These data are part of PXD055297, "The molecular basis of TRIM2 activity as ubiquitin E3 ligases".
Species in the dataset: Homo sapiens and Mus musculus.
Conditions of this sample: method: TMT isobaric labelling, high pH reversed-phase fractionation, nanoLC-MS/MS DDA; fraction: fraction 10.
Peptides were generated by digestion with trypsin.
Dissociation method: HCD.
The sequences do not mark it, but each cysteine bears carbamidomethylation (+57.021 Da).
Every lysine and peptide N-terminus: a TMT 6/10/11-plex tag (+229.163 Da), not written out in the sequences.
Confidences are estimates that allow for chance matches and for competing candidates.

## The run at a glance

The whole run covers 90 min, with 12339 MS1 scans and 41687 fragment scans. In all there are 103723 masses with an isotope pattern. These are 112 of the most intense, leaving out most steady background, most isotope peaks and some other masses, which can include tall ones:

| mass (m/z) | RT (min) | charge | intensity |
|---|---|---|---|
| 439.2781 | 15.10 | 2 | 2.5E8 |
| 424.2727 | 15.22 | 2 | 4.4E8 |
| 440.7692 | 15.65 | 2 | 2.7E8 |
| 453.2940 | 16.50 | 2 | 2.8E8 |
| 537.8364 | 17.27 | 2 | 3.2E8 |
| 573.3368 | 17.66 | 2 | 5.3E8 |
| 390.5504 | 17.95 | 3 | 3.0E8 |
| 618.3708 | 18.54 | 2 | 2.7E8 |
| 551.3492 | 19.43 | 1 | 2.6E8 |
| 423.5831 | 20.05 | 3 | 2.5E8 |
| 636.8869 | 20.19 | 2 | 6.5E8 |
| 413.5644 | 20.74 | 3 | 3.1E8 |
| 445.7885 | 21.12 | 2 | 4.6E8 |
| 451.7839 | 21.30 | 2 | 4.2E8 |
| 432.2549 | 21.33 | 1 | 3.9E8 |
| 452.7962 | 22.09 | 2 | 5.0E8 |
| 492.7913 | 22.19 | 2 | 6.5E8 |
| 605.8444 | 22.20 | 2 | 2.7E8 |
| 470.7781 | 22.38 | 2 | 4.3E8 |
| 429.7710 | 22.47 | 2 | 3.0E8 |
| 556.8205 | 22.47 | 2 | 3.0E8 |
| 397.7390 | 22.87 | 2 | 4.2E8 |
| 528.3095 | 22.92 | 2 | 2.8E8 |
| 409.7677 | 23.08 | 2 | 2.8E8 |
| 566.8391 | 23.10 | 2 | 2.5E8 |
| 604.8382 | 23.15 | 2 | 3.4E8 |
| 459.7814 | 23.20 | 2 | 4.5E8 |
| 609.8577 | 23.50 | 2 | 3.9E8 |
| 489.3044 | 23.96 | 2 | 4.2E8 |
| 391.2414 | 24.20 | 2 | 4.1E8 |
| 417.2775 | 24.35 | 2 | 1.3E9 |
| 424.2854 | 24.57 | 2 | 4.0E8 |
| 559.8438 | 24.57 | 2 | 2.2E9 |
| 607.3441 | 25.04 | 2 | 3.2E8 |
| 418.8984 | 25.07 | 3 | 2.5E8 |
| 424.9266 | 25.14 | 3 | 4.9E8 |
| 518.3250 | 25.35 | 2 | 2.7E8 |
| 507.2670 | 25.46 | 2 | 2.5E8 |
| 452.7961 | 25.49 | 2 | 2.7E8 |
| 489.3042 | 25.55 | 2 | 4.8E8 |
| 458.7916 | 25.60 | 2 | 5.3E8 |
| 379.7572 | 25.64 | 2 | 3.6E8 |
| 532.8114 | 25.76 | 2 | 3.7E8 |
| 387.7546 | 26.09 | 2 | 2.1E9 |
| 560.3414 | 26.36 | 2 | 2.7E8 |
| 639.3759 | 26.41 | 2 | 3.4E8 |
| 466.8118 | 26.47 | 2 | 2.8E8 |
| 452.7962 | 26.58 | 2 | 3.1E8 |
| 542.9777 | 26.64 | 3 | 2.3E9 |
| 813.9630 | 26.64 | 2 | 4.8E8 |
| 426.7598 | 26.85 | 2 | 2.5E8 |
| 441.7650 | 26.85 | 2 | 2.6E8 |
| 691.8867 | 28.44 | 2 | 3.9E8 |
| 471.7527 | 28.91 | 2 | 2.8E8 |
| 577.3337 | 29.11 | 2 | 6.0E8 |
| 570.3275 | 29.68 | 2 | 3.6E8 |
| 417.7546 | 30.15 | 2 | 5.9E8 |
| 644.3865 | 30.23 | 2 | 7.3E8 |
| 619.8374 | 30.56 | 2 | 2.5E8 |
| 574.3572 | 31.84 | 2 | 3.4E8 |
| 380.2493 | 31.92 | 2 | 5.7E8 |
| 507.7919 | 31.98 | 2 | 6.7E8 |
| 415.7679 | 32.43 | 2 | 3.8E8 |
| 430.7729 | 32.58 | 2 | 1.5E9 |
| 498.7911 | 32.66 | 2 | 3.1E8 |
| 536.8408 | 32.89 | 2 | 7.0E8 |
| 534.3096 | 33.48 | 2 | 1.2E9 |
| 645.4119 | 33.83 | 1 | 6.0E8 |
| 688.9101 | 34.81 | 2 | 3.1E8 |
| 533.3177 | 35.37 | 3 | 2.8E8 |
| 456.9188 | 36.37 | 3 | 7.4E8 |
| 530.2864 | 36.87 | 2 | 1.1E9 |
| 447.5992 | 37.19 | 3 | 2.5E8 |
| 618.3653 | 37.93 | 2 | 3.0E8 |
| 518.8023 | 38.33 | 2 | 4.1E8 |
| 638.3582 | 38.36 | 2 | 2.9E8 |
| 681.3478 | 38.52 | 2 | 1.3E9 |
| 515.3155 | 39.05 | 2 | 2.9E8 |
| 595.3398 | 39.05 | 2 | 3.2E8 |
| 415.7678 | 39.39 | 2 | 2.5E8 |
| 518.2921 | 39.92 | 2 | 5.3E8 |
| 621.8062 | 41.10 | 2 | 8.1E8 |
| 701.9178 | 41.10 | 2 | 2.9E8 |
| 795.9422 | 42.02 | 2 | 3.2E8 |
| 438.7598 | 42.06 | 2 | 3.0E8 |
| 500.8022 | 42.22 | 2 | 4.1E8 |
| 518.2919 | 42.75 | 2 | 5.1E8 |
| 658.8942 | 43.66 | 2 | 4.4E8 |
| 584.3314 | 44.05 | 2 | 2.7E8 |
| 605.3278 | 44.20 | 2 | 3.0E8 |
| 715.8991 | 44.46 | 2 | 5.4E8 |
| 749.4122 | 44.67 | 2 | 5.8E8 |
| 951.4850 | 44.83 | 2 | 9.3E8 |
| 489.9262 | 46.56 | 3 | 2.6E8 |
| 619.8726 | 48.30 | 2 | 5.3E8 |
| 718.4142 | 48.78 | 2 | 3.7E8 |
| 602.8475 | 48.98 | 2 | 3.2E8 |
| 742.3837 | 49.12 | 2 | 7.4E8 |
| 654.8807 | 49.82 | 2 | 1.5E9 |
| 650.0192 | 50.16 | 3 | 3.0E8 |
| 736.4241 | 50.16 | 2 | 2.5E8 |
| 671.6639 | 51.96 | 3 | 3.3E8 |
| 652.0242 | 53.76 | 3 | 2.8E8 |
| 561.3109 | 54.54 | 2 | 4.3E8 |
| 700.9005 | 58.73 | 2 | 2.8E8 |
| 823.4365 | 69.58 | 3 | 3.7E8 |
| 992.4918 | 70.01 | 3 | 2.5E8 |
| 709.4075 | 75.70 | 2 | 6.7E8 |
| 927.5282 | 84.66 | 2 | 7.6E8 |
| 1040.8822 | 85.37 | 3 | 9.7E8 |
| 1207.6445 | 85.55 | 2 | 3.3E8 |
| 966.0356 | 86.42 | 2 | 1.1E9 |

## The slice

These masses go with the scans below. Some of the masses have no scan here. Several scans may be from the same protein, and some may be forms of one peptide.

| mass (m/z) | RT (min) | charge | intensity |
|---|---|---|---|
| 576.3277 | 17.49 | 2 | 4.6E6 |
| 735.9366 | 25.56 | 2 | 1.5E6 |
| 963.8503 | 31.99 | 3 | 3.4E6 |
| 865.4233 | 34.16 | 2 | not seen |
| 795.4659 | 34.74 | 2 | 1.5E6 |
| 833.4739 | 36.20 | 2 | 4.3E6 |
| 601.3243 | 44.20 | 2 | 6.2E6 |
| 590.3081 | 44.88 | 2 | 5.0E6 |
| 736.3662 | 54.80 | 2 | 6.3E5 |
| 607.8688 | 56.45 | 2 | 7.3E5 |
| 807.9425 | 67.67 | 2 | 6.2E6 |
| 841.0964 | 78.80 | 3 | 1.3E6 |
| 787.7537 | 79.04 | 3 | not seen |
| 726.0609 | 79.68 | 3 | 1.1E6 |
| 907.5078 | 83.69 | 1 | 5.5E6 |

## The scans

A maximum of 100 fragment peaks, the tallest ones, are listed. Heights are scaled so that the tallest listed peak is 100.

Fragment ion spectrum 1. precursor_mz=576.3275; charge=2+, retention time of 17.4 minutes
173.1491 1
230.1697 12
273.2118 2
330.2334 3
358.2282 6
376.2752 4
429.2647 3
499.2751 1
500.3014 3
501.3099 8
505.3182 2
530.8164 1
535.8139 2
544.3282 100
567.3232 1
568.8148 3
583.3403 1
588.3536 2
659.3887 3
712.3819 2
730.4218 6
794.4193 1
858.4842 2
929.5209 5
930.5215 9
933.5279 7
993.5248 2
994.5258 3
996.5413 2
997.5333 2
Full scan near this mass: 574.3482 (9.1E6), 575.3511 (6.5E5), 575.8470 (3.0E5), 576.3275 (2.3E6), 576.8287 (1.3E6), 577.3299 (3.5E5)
Fragment annotation:
- 376.2752: y1 +K
- 505.3182: y2 +E
- 794.4193: y5 +AAM[Oxidation]
- 358.2282: b2 +GA
- 429.2647: b3 +A
- 500.3014: b4 +A
- 588.3536: y3-CH4SO
- 659.3887: y4-CH4SO
- 583.3403: b5-CH4SO
- 712.3819: b6-CH4SO
- 330.2334: a2
- 544.3282: precursor-CH4SO^2+
- 567.3232: precursor-H2O^2+
- 230.1697: cleaved tag
Putative peptide: GAAAM[Oxidation]EK [good, 85%]
Source protein: Phosphoserine aminotransferase (Psat1, Q99K85)

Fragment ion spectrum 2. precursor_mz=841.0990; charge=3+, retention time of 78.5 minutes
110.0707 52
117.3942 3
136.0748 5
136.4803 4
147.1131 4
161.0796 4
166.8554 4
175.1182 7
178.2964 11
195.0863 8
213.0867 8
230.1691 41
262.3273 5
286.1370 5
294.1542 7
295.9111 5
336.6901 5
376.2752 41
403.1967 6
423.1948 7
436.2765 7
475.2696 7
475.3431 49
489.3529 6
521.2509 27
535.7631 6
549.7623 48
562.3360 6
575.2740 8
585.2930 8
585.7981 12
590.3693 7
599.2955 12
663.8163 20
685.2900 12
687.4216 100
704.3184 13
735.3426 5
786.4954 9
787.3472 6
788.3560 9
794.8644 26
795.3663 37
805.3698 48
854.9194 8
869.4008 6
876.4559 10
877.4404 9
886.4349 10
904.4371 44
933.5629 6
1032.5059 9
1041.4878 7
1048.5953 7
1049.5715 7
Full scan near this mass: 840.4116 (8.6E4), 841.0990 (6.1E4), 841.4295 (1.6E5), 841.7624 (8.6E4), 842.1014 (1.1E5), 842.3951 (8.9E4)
Fragment annotation:
- 376.2752: y1 +K
- 475.3431: y2 +V
- 590.3693: y3 +D
- 687.4216: y4 +P
- 786.4954: y5 +V
- 933.5629: y6 +F
- 575.2740: b3 +CAN
- 704.3184: b4 +E
- 805.3698: b5 +T
- 904.4371: b6 +V
- 1041.4878: b7 +H
- 521.2509: b7^2+
- 549.7623: b8^2+ +G
- 599.2955: b9^2+ +V
- 663.8163: b10^2+ +E
- 794.8644: b12^2+ +FD
- 886.4349: b6-H2O
- 195.0863: int. HG
- 213.0867: int. PD
- 286.1370: int. GVE
- 294.1542: int. VHG
- 423.1948: int. HGVE
- 110.0707: H immonium
- 230.1691: cleaved tag
- 795.3663: b12^2+ M+1
Putative peptide: CANETVHGVEFDFVPDVK [firm, 99%]
Source protein: Phosphoserine aminotransferase (Psat1, Q99K85)

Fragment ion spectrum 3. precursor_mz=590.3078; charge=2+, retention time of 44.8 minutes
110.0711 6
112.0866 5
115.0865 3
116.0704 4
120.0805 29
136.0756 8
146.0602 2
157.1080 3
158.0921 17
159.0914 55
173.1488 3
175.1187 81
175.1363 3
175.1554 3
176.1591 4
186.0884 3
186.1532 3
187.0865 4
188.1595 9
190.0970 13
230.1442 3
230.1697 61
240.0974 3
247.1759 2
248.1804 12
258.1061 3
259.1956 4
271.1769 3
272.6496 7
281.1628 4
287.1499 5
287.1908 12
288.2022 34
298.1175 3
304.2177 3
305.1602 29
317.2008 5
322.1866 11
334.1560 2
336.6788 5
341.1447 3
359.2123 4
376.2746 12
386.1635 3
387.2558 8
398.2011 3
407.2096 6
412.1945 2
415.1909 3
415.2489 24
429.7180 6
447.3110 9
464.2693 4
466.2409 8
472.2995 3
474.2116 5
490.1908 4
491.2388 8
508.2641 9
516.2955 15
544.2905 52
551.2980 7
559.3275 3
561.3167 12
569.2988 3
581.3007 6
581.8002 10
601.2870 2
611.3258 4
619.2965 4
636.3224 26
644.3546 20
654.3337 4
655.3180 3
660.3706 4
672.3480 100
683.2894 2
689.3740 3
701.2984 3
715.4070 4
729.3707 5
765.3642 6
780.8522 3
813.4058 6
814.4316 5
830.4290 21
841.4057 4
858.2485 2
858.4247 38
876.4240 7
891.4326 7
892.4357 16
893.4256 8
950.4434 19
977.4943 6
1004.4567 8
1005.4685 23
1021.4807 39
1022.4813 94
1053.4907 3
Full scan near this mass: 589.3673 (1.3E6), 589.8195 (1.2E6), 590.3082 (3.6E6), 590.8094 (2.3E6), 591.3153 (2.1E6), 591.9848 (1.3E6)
Fragment annotation:
- 175.1187: y1 +R
- 322.1866: y2 +F
- 508.2641: y3 +W
- 636.3224: y4 +Q
- 765.3642: y5 +E
- 893.4256: y6 +Q
- 287.1908: b1 +G
- 415.2489: b2 +Q
- 544.2905: b3 +E
- 672.3480: b4 +Q
- 858.4247: b5 +W
- 157.1080: y1-H2O
- 158.0921: y1-NH3
- 305.1602: y2-NH3
- 491.2388: y3-NH3
- 619.2965: y4-NH3
- 654.3337: b4-H2O
- 655.3180: b4-NH3
- 841.4057: b5-NH3
- 259.1956: a1
- 387.2558: a2
- 516.2955: a3
- 644.3546: a4
- 830.4290: a5
- 581.3007: precursor-H2O^2+
- 240.0974: int. QE-H2O
- 258.1061: int. QE
- 334.1560: int. WF
- 386.1635: int. QEQ
- 112.0866: R-NH3 immonium
- 120.0805: F immonium
- 159.0914: W immonium
- 230.1697: cleaved tag
Putative peptide: GQEQWFR [firm, 99%]
Source protein: H-2 class I histocompatibility antigen, D-B alpha chain (H2-D1, P01899) (or a close relative)

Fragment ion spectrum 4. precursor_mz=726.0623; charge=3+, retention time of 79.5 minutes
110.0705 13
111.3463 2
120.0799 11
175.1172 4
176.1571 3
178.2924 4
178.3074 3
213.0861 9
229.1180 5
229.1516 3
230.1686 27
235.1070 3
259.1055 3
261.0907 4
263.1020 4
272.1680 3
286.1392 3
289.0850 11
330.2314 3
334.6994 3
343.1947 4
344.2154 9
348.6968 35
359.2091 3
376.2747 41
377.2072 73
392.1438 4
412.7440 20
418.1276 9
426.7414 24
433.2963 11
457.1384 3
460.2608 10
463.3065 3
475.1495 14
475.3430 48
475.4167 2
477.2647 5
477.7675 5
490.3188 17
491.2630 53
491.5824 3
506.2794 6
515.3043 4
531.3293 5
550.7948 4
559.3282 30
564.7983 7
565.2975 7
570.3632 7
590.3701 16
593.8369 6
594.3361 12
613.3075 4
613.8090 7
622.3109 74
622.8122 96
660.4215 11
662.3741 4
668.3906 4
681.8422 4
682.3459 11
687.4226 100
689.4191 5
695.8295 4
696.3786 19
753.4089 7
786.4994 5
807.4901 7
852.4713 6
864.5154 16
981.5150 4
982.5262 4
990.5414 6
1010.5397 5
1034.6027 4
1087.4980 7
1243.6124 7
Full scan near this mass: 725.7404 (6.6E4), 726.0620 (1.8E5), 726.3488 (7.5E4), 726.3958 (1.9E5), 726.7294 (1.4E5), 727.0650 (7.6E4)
Relative to scan 2, this peptide measures about 345.11 Da lighter. Recurring here: that scan's y1, y2, y3 and y4. Moved by the same mass, divided by the ion's charge: scan 2's b4 to 359.2091 (b1 here), b5 to 460.2608 (b2 here), b6 to 559.3282 (b3 here), b7^2+ to 348.6968 (b4^2+ here), b8^2+ to 377.2072 (b5^2+ here).
Fragment annotation:
- 376.2747: y1 +K
- 475.3430: y2 +V
- 590.3701: y3 +D
- 687.4226: y4 +P
- 344.2154: y4^2+
- 359.2091: b1 +E
- 460.2608: b2 +T
- 559.3282: b3 +V
- 348.6968: b4^2+ +H
- 753.4089: b5 +G
- 377.2072: b5^2+
- 852.4713: b6 +V
- 426.7414: b6^2+
- 981.5150: b7 +E
- 491.2630: b7^2+
- 564.7983: b8^2+ +F
- 1243.6124: b9 +D
- 622.3109: b9^2+
- 613.3075: b9-H2O^2+
- 531.3293: a3
- 213.0861: int. PD
- 229.1180: int. VE
- 235.1070: int. FD-CO
- 263.1020: int. FD
- 286.1392: int. GVE
- 392.1438: int. EFD
- 110.0705: H immonium
- 120.0799: F immonium
- 230.1686: cleaved tag
- 565.2975: b8^2+ M+1
- 622.8122: b9^2+ M+1
- 982.5262: b7 M+1
Putative peptide: ETVHGVEFDFVPDVK [firm, 99%]
Source protein: Phosphoserine aminotransferase (Psat1, Q99K85)

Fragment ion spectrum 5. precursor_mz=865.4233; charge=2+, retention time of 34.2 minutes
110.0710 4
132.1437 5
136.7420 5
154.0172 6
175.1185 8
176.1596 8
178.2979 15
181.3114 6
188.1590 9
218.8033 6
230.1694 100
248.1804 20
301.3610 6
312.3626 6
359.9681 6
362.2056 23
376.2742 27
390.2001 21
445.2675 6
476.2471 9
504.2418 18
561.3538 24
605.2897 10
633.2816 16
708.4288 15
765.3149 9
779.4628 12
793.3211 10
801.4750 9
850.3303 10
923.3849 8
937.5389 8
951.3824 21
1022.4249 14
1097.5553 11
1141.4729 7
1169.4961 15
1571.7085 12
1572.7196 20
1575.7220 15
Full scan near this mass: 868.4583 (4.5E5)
Fragment annotation:
- 376.2742: y1 +K
- 561.3538: y3 +GQ
- 708.4288: y4 +F
- 779.4628: y5 +A
- 937.5389: y7 +GT
- 1097.5553: y8 +C
- 390.2001: b1 +C
- 504.2418: b2 +N
- 633.2816: b3 +E
- 793.3211: b4 +C
- 850.3303: b5 +G
- 951.3824: b6 +T
- 1022.4249: b7 +A
- 1169.4961: b8 +F
- 362.2056: a1
- 476.2471: a2
- 605.2897: a3
- 765.3149: a4
- 923.3849: a6
- 230.1694: cleaved tag
Putative peptide: CNECGTAFGQK [firm, 99%]
Source protein: Zinc finger protein OZF (Znf146, Q8BQN6)

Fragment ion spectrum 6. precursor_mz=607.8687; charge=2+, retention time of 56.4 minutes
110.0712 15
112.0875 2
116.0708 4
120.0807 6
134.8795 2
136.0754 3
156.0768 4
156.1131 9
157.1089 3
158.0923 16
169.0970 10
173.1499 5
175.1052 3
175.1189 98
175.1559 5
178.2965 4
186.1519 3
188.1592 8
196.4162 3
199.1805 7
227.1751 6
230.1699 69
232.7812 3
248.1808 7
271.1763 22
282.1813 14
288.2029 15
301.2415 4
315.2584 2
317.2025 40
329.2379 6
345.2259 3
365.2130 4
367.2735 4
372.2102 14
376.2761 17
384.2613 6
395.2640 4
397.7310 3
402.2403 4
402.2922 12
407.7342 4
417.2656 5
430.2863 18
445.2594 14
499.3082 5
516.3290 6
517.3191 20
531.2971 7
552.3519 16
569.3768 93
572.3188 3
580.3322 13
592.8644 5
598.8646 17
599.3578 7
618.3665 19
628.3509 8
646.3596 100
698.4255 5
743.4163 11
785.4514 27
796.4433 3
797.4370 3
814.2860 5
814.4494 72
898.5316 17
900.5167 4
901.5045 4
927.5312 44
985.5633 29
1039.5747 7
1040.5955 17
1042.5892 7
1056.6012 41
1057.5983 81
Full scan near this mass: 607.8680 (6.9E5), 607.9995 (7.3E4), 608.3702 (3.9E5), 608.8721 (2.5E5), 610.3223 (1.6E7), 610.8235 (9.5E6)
Fragment annotation:
- 175.1189: y1 +R
- 288.2029: y2 +L
- 569.3768: y5 +PAL
- 698.4255: y6 +E
- 785.4514: y7 +S
- 898.5316: y8 +I
- 317.2025: b1 +S
- 430.2863: b2 +I
- 517.3191: b3 +S
- 646.3596: b4 +E
- 743.4163: b5 +P
- 814.4494: b6 +A
- 927.5312: b7 +L
- 157.1089: y1-H2O
- 158.0923: y1-NH3
- 271.1763: y2-NH3
- 384.2613: y3-NH3
- 552.3519: y5-NH3
- 499.3082: b3-H2O
- 628.3509: b4-H2O
- 796.4433: b6-H2O
- 402.2922: a2
- 618.3665: a4
- 598.8646: precursor-H2O^2+
- 599.3578: precursor-NH3^2+
- 169.0970: int. PA
- 199.1805: int. LL-CO
- 227.1751: int. LL
- 282.1813: int. PAL
- 395.2640: int. PALL
- 112.0875: R-NH3 immonium
- 230.1699: cleaved tag
Putative peptide: SISEPALLR [firm, 99%]
Source protein: FHF complex subunit HOOK-interacting protein 1B (Fhip1b, Q3U2I3)

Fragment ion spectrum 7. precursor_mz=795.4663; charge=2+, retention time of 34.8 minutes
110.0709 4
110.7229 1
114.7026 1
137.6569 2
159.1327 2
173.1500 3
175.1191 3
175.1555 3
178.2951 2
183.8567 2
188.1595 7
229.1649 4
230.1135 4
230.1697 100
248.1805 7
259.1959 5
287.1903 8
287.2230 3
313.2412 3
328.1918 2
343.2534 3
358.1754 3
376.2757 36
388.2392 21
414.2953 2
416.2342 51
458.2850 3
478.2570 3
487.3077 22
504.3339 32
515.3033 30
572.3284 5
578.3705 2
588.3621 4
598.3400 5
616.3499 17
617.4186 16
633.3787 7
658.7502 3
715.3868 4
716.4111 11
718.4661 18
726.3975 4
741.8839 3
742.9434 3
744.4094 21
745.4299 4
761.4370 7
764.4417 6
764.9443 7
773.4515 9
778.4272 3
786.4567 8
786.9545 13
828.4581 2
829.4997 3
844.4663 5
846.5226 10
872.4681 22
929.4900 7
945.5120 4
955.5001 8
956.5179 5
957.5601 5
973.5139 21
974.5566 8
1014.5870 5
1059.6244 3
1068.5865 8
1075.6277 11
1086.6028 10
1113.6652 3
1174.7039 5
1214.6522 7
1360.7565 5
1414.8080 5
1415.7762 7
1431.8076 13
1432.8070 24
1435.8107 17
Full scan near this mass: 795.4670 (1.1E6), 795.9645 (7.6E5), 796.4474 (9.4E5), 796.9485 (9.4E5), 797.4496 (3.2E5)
Fragment annotation:
- 376.2757: y1 +K
- 504.3339: y2 +Q
- 617.4186: y3 +I
- 718.4661: y4 +T
- 846.5226: y5 +Q
- 1075.6277: y7 +TQ
- 1174.7039: y8 +V
- 287.1903: b1 +G
- 416.2342: b2 +E
- 515.3033: b3 +V
- 616.3499: b4 +T
- 744.4094: b5 +Q
- 872.4681: b6 +Q
- 973.5139: b7 +T
- 1086.6028: b8 +I
- 1214.6522: b9 +Q
- 829.4997: y5-NH3
- 957.5601: y6-NH3
- 598.3400: b4-H2O
- 726.3975: b5-H2O
- 955.5001: b7-H2O
- 1068.5865: b8-H2O
- 259.1959: a1
- 388.2392: a2
- 487.3077: a3
- 716.4111: a5
- 786.4567: precursor-H2O^2+
- 786.9545: precursor-NH3^2+
- 230.1135: int. TQ
- 230.1697: cleaved tag
Putative peptide: GEVTQQTIQK [firm, 99%]
Source protein: Calcium-responsive transactivator (Ss18l1, Q8BW22)

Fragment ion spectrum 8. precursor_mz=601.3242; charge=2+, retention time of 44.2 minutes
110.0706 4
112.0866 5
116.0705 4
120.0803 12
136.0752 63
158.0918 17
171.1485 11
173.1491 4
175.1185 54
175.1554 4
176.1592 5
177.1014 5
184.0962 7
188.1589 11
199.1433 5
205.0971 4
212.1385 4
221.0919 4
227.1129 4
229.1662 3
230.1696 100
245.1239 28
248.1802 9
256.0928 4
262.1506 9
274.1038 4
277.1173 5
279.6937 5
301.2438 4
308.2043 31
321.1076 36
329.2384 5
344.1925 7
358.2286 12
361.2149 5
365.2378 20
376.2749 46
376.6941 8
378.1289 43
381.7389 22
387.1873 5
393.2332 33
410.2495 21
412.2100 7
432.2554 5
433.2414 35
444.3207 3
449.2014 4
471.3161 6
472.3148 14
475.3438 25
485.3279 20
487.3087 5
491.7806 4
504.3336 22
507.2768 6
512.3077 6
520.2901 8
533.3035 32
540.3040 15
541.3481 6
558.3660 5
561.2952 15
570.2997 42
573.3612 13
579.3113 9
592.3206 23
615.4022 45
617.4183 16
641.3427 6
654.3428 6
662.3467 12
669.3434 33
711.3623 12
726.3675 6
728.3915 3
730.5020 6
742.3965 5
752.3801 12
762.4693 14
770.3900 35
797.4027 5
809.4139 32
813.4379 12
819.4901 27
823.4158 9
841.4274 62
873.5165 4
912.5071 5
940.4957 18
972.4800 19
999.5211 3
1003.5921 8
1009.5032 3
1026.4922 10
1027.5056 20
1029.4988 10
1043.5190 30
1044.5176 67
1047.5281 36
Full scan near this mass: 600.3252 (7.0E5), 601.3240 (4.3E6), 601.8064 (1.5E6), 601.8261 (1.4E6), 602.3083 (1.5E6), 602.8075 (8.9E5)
Fragment annotation:
- 175.1185: y1 +R
- 262.1506: y2 +S
- 361.2149: y3 +V
- 432.2554: y4 +A
- 533.3035: y5 +T
- 662.3467: y6 +E
- 809.4139: y7 +F
- 393.2332: b1 +Y
- 540.3040: b2 +F
- 669.3434: b3 +E
- 770.3900: b4 +T
- 841.4274: b5 +A
- 940.4957: b6 +V
- 158.0918: y1-NH3
- 245.1239: y2-NH3
- 344.1925: y3-NH3
- 752.3801: b4-H2O
- 823.4158: b5-H2O
- 365.2378: a1
- 512.3077: a2
- 641.3427: a3
- 742.3965: a4
- 813.4379: a5
- 912.5071: a6
- 592.3206: precursor-H2O^2+
- 449.2014: int. FETA
- 112.0866: R-NH3 immonium
- 120.0803: F immonium
- 136.0752: Y immonium
- 230.1696: cleaved tag
Putative peptide: YFETAVSR [firm, 99%]
Source protein: H-2 class I histocompatibility antigen, D-B alpha chain (H2-D1, P01899) (or a close relative)

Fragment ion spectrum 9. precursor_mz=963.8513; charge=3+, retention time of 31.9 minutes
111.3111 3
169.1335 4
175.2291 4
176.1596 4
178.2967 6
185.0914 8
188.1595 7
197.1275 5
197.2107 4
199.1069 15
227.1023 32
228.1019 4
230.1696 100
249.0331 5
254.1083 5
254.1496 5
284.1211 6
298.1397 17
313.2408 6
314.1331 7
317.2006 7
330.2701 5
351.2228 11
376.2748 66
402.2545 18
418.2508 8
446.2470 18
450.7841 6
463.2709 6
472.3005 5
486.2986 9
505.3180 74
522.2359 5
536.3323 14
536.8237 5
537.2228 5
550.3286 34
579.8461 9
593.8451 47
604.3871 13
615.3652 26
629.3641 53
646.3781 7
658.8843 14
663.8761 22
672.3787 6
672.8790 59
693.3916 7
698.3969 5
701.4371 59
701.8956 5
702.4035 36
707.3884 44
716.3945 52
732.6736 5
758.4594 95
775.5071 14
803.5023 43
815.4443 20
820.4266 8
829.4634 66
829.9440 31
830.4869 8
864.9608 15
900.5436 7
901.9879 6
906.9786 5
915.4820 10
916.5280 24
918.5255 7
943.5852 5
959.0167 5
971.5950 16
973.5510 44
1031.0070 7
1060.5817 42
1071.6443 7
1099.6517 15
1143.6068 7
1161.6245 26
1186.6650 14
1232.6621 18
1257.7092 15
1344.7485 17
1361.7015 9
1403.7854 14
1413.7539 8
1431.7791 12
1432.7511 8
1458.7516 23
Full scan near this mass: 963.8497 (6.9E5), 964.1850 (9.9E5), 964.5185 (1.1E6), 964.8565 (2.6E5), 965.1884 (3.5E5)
Fragment annotation:
- 376.2748: y1 +K
- 505.3180: y2 +E
- 604.3871: y3 +V
- 701.4371: y4 +P
- 351.2228: y4^2+
- 758.4594: y5 +G
- 916.5280: y7 +SA
- 973.5510: y8 +G
- 1060.5817: y9 +S
- 1161.6245: y10 +T
- 1232.6621: y11 +A
- 1361.7015: y12 +E
- 1458.7516: y13 +P
- 317.2006: b1 +S
- 446.2470: b2 +E
- 803.5023: b3 +K
- 402.2545: b3^2+
- 900.5436: b4 +P
- 450.7841: b4^2+
- 971.5950: b5 +A
- 486.2986: b5^2+
- 1099.6517: b6 +Q
- 550.3286: b6^2+
- 593.8451: b7^2+ +S
- 1257.7092: b8 +A
- 629.3641: b8^2+
- 1344.7485: b9 +S
- 672.8790: b9^2+
- 1431.7791: b10 +S
- 716.3945: b10^2+
- 864.9608: b13^2+ +PEA
- 915.4820: b14^2+ +T
- 663.8761: b9-H2O^2+
- 1413.7539: b10-H2O
- 707.3884: b10-H2O^2+
- 820.4266: b12-H2O^2+
- 906.9786: b14-NH3^2+
- 418.2508: a2
- 775.5071: a3
- 1403.7854: a10
- 169.1335: int. PV-CO
- 185.0914: int. SP
- 197.1275: int. PV
- 199.1069: int. PE-CO
- 227.1023: int. PE
- 254.1496: int. GPV
- 298.1397: int. PEA
- 314.1331: int. SPE
- 230.1696: cleaved tag
Putative peptide: SEKPAQSASSPEATSGSAGPVEK [firm, 99%]
Source protein: Histone-lysine N-methyltransferase NSD3 (Nsd3, Q6P2L6)

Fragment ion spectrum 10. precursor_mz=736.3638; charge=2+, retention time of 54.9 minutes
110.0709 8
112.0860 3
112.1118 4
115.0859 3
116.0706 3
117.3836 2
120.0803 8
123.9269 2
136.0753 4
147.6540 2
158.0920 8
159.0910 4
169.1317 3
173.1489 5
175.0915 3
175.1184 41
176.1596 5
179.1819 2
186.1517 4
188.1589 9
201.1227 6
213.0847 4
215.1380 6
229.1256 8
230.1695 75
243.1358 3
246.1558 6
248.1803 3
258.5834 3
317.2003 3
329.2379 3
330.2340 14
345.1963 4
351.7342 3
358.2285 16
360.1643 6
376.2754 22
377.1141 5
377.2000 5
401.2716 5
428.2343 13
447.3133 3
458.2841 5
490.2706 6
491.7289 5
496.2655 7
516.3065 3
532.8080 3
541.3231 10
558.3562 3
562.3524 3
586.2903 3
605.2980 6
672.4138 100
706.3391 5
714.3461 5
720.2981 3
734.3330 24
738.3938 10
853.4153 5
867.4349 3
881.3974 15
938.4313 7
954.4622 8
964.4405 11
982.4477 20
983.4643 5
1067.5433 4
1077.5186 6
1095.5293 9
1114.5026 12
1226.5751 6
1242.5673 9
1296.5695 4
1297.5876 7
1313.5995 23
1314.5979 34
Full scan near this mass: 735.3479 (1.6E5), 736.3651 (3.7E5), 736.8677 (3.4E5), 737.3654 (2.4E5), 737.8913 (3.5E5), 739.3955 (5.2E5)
Fragment annotation:
- 175.1184: y1 +R
- 246.1558: y2 +A
- 377.2000: y3 +M
- 738.3938: y6 +FTL
- 867.4349: y7 +E
- 954.4622: y8 +S
- 1114.5026: y9 +C
- 358.2285: b1 +Q
- 605.2980: b3 +CS
- 734.3330: b4 +E
- 881.3974: b5 +F
- 982.4477: b6 +T
- 1095.5293: b7 +L
- 1226.5751: b8 +M
- 1297.5876: b9 +A
- 158.0920: y1-NH3
- 229.1256: y2-NH3
- 360.1643: y3-NH3
- 964.4405: b6-H2O
- 1077.5186: b7-H2O
- 330.2340: a1
- 490.2706: a2
- 706.3391: a4
- 1067.5433: a7
- 377.1141: int. CSE
- 112.0860: R-NH3 immonium
- 120.0803: F immonium
- 230.1695: cleaved tag
Putative peptide: QCSEFTLMAR [firm, 99%]
Source protein: Syntaxin-5 (Stx5, Q8K1E0)

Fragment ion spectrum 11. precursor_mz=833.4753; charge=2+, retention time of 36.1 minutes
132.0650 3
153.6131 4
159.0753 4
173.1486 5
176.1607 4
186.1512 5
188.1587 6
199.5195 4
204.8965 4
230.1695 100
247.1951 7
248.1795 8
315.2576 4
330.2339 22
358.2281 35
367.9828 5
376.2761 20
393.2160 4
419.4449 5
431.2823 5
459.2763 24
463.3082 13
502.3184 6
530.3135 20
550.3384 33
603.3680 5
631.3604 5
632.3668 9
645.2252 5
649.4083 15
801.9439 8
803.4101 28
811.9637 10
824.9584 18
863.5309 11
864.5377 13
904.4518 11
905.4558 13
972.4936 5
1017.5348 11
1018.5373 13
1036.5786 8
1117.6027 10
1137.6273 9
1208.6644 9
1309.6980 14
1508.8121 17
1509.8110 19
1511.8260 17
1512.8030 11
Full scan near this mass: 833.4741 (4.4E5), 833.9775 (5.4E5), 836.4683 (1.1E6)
Fragment annotation:
- 376.2761: y1 +K
- 463.3082: y2 +S
- 550.3384: y3 +S
- 649.4083: y4 +V
- 863.5309: y6 +TI
- 358.2281: b1 +Q
- 459.2763: b2 +T
- 530.3135: b3 +A
- 631.3604: b4 +T
- 803.4101: b6 +GD
- 904.4518: b7 +T
- 1017.5348: b8 +I
- 330.2339: a1
- 431.2823: a2
- 502.3184: a3
- 603.3680: a4
- 824.9584: precursor-NH3^2+
- 159.0753: int. TG
- 230.1695: cleaved tag
- 905.4558: b7 M+1
- 1018.5373: b8 M+1
Putative peptide: QTATGDTIVSSK [firm, 99%]
Source protein: Ribosome-releasing factor 2, mitochondrial (Gfm2, Q8R2Q4)

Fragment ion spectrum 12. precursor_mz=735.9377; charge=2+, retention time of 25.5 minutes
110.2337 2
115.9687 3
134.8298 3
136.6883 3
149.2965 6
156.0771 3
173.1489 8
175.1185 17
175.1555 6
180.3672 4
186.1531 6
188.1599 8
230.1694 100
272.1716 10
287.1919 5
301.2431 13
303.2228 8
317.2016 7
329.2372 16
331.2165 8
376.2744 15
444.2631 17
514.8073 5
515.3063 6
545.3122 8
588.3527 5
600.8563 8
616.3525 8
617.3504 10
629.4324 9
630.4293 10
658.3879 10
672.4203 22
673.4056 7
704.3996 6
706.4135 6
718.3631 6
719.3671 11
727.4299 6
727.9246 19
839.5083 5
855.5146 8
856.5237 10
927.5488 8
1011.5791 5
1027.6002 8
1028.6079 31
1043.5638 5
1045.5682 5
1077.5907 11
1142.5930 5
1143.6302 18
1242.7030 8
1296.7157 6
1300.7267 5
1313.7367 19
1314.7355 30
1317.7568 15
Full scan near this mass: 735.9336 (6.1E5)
Fragment annotation:
- 175.1185: y1 +R
- 272.1716: y2 +P
- 629.4324: y3 +K
- 855.5146: y5 +PE
- 1027.6002: y7 +TA
- 329.2372: b1 +V
- 444.2631: b2 +D
- 545.3122: b3 +T
- 616.3525: b4 +A
- 301.2431: a1
- 588.3527: a4
- 727.4299: precursor-NH3^2+
- 230.1694: cleaved tag
Putative peptide: VDTAPEKPR [good, 90%]
Source protein: Histone-lysine N-methyltransferase NSD3 (Nsd3, Q6P2L6)

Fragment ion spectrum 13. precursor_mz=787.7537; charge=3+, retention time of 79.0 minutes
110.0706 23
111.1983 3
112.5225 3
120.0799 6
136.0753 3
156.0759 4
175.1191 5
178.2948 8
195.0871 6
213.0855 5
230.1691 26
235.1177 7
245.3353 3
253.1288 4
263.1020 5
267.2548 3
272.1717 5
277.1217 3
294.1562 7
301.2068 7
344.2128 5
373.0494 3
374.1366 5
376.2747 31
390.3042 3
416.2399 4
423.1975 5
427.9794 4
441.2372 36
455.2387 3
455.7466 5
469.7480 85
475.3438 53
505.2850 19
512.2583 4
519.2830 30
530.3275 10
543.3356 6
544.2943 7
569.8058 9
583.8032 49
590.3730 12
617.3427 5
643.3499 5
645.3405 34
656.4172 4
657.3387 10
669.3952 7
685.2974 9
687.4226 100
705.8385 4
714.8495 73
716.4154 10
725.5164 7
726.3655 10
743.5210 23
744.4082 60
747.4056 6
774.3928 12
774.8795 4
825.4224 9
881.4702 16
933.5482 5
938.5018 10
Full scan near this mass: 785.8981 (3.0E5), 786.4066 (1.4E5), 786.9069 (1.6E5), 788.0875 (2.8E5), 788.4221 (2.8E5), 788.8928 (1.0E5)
Compared with scan 2, this peptide measures about 160.04 Da lighter. Recurring here: that scan's y1, y2, y3 and y4. Moved by the same mass, divided by the ion's charge: scan 2's b4 to 544.2943 (b3 here), b5 to 645.3405 (b4 here), b6 to 744.4082 (b5 here), b7 to 881.4702 (b6 here), b7^2+ to 441.2372 (b6^2+ here).
Fragment annotation:
- 376.2747: y1 +K
- 475.3438: y2 +V
- 590.3730: y3 +D
- 687.4226: y4 +P
- 344.2128: y4^2+
- 301.2068: b1 +A
- 544.2943: b3 +NE
- 645.3405: b4 +T
- 744.4082: b5 +V
- 881.4702: b6 +H
- 441.2372: b6^2+
- 469.7480: b7^2+ +G
- 519.2830: b8^2+ +V
- 583.8032: b9^2+ +E
- 657.3387: b10^2+ +F
- 714.8495: b11^2+ +D
- 705.8385: b11-H2O^2+
- 617.3427: a4
- 716.4154: a5
- 195.0871: int. HG
- 213.0855: int. PD
- 263.1020: int. FD
- 294.1562: int. VHG
- 423.1975: int. HGVE
- 110.0706: H immonium
- 120.0799: F immonium
- 230.1691: cleaved tag
Putative peptide: ANETVHGVEFDFVPDVK [firm, 99%]
Source protein: Phosphoserine aminotransferase (Psat1, Q99K85)

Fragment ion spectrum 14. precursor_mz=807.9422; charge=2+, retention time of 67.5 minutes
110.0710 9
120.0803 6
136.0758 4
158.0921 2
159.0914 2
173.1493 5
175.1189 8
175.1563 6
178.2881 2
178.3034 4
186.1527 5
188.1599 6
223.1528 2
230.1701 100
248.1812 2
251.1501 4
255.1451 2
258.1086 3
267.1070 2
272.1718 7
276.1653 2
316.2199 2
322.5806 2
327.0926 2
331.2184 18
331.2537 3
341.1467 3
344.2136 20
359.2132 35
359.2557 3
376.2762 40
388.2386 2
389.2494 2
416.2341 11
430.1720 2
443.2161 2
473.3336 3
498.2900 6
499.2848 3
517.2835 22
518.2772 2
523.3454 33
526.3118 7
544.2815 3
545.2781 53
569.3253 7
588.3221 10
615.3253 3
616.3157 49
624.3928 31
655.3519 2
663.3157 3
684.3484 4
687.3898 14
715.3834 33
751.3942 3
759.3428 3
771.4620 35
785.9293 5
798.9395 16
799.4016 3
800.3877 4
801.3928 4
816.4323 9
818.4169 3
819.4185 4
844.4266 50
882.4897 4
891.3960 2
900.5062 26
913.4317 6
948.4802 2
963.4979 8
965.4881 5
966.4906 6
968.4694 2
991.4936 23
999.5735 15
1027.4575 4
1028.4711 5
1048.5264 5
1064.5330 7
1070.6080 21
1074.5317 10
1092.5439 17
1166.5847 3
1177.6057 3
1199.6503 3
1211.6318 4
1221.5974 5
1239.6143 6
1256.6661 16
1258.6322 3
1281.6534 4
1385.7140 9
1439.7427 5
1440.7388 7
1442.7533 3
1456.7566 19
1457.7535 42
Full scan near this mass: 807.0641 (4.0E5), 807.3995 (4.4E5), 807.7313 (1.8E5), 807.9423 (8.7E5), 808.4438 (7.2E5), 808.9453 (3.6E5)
Fragment annotation:
- 376.2762: y1 +K
- 523.3454: y2 +F
- 624.3928: y3 +T
- 771.4620: y4 +F
- 900.5062: y5 +E
- 999.5735: y6 +V
- 1070.6080: y7 +A
- 1199.6503: y8 +E
- 1256.6661: y9 +G
- 359.2132: b1 +E
- 416.2341: b2 +G
- 545.2781: b3 +E
- 616.3157: b4 +A
- 715.3834: b5 +V
- 844.4266: b6 +E
- 991.4936: b7 +F
- 1092.5439: b8 +T
- 1239.6143: b9 +F
- 882.4897: y5-H2O
- 1074.5317: b8-H2O
- 1221.5974: b9-H2O
- 331.2184: a1
- 388.2386: a2
- 517.2835: a3
- 588.3221: a4
- 687.3898: a5
- 816.4323: a6
- 963.4979: a7
- 798.9395: precursor-H2O^2+
- 258.1086: int. GEA
- 120.0803: F immonium
- 230.1701: cleaved tag
Putative peptide: EGEAVEFTFK [firm, 99%]
Source protein: Protein lin-28 homolog A (Lin28a, Q8K3Y3)

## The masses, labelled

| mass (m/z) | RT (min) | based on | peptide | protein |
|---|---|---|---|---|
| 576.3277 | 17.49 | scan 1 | GAAAM[Oxidation]EK | Psat1 |
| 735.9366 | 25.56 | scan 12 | VDTAPEKPR | Nsd3 |
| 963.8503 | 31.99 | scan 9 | SEKPAQSASSPEATSGSAGPVEK | Nsd3 |
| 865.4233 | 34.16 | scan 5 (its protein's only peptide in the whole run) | CNECGTAFGQK | Znf146 (rests on one peptide) |
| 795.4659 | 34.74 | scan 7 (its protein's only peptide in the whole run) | GEVTQQTIQK | Ss18l1 (rests on one peptide) |
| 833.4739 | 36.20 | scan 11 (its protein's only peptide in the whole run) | QTATGDTIVSSK | Gfm2 (rests on one peptide) |
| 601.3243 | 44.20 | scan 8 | YFETAVSR | H2-D1 (or a close relative) |
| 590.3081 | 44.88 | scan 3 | GQEQWFR | H2-D1 (or a close relative) |
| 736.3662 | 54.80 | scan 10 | QCSEFTLMAR | Stx5 |
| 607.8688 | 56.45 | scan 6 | SISEPALLR | Fhip1b |
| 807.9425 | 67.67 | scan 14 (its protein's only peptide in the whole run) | EGEAVEFTFK | Lin28a (rests on one peptide) |
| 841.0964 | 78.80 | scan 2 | CANETVHGVEFDFVPDVK | Psat1 |
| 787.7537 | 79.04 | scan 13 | ANETVHGVEFDFVPDVK | Psat1 |
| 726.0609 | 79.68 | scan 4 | ETVHGVEFDFVPDVK | Psat1 |
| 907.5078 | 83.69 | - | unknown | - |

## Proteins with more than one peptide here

- Scans 1, 2, 4 and 13: 4 peptides of Phosphoserine aminotransferase (Psat1, Q99K85). These scans cover residues 152-169 and 263-269 of its 370 residues.
- Scans 3 and 8: 2 peptides of H-2 class I histocompatibility antigen, D-B alpha chain (H2-D1, P01899). These scans cover residues 31-38 and 93-99 of its 362 residues. Each could also come from a close relative.
- Scans 9 and 12: 2 peptides of Histone-lysine N-methyltransferase NSD3 (Nsd3, Q6P2L6). These scans cover residues 231-239 and 552-574 of its 1439 residues.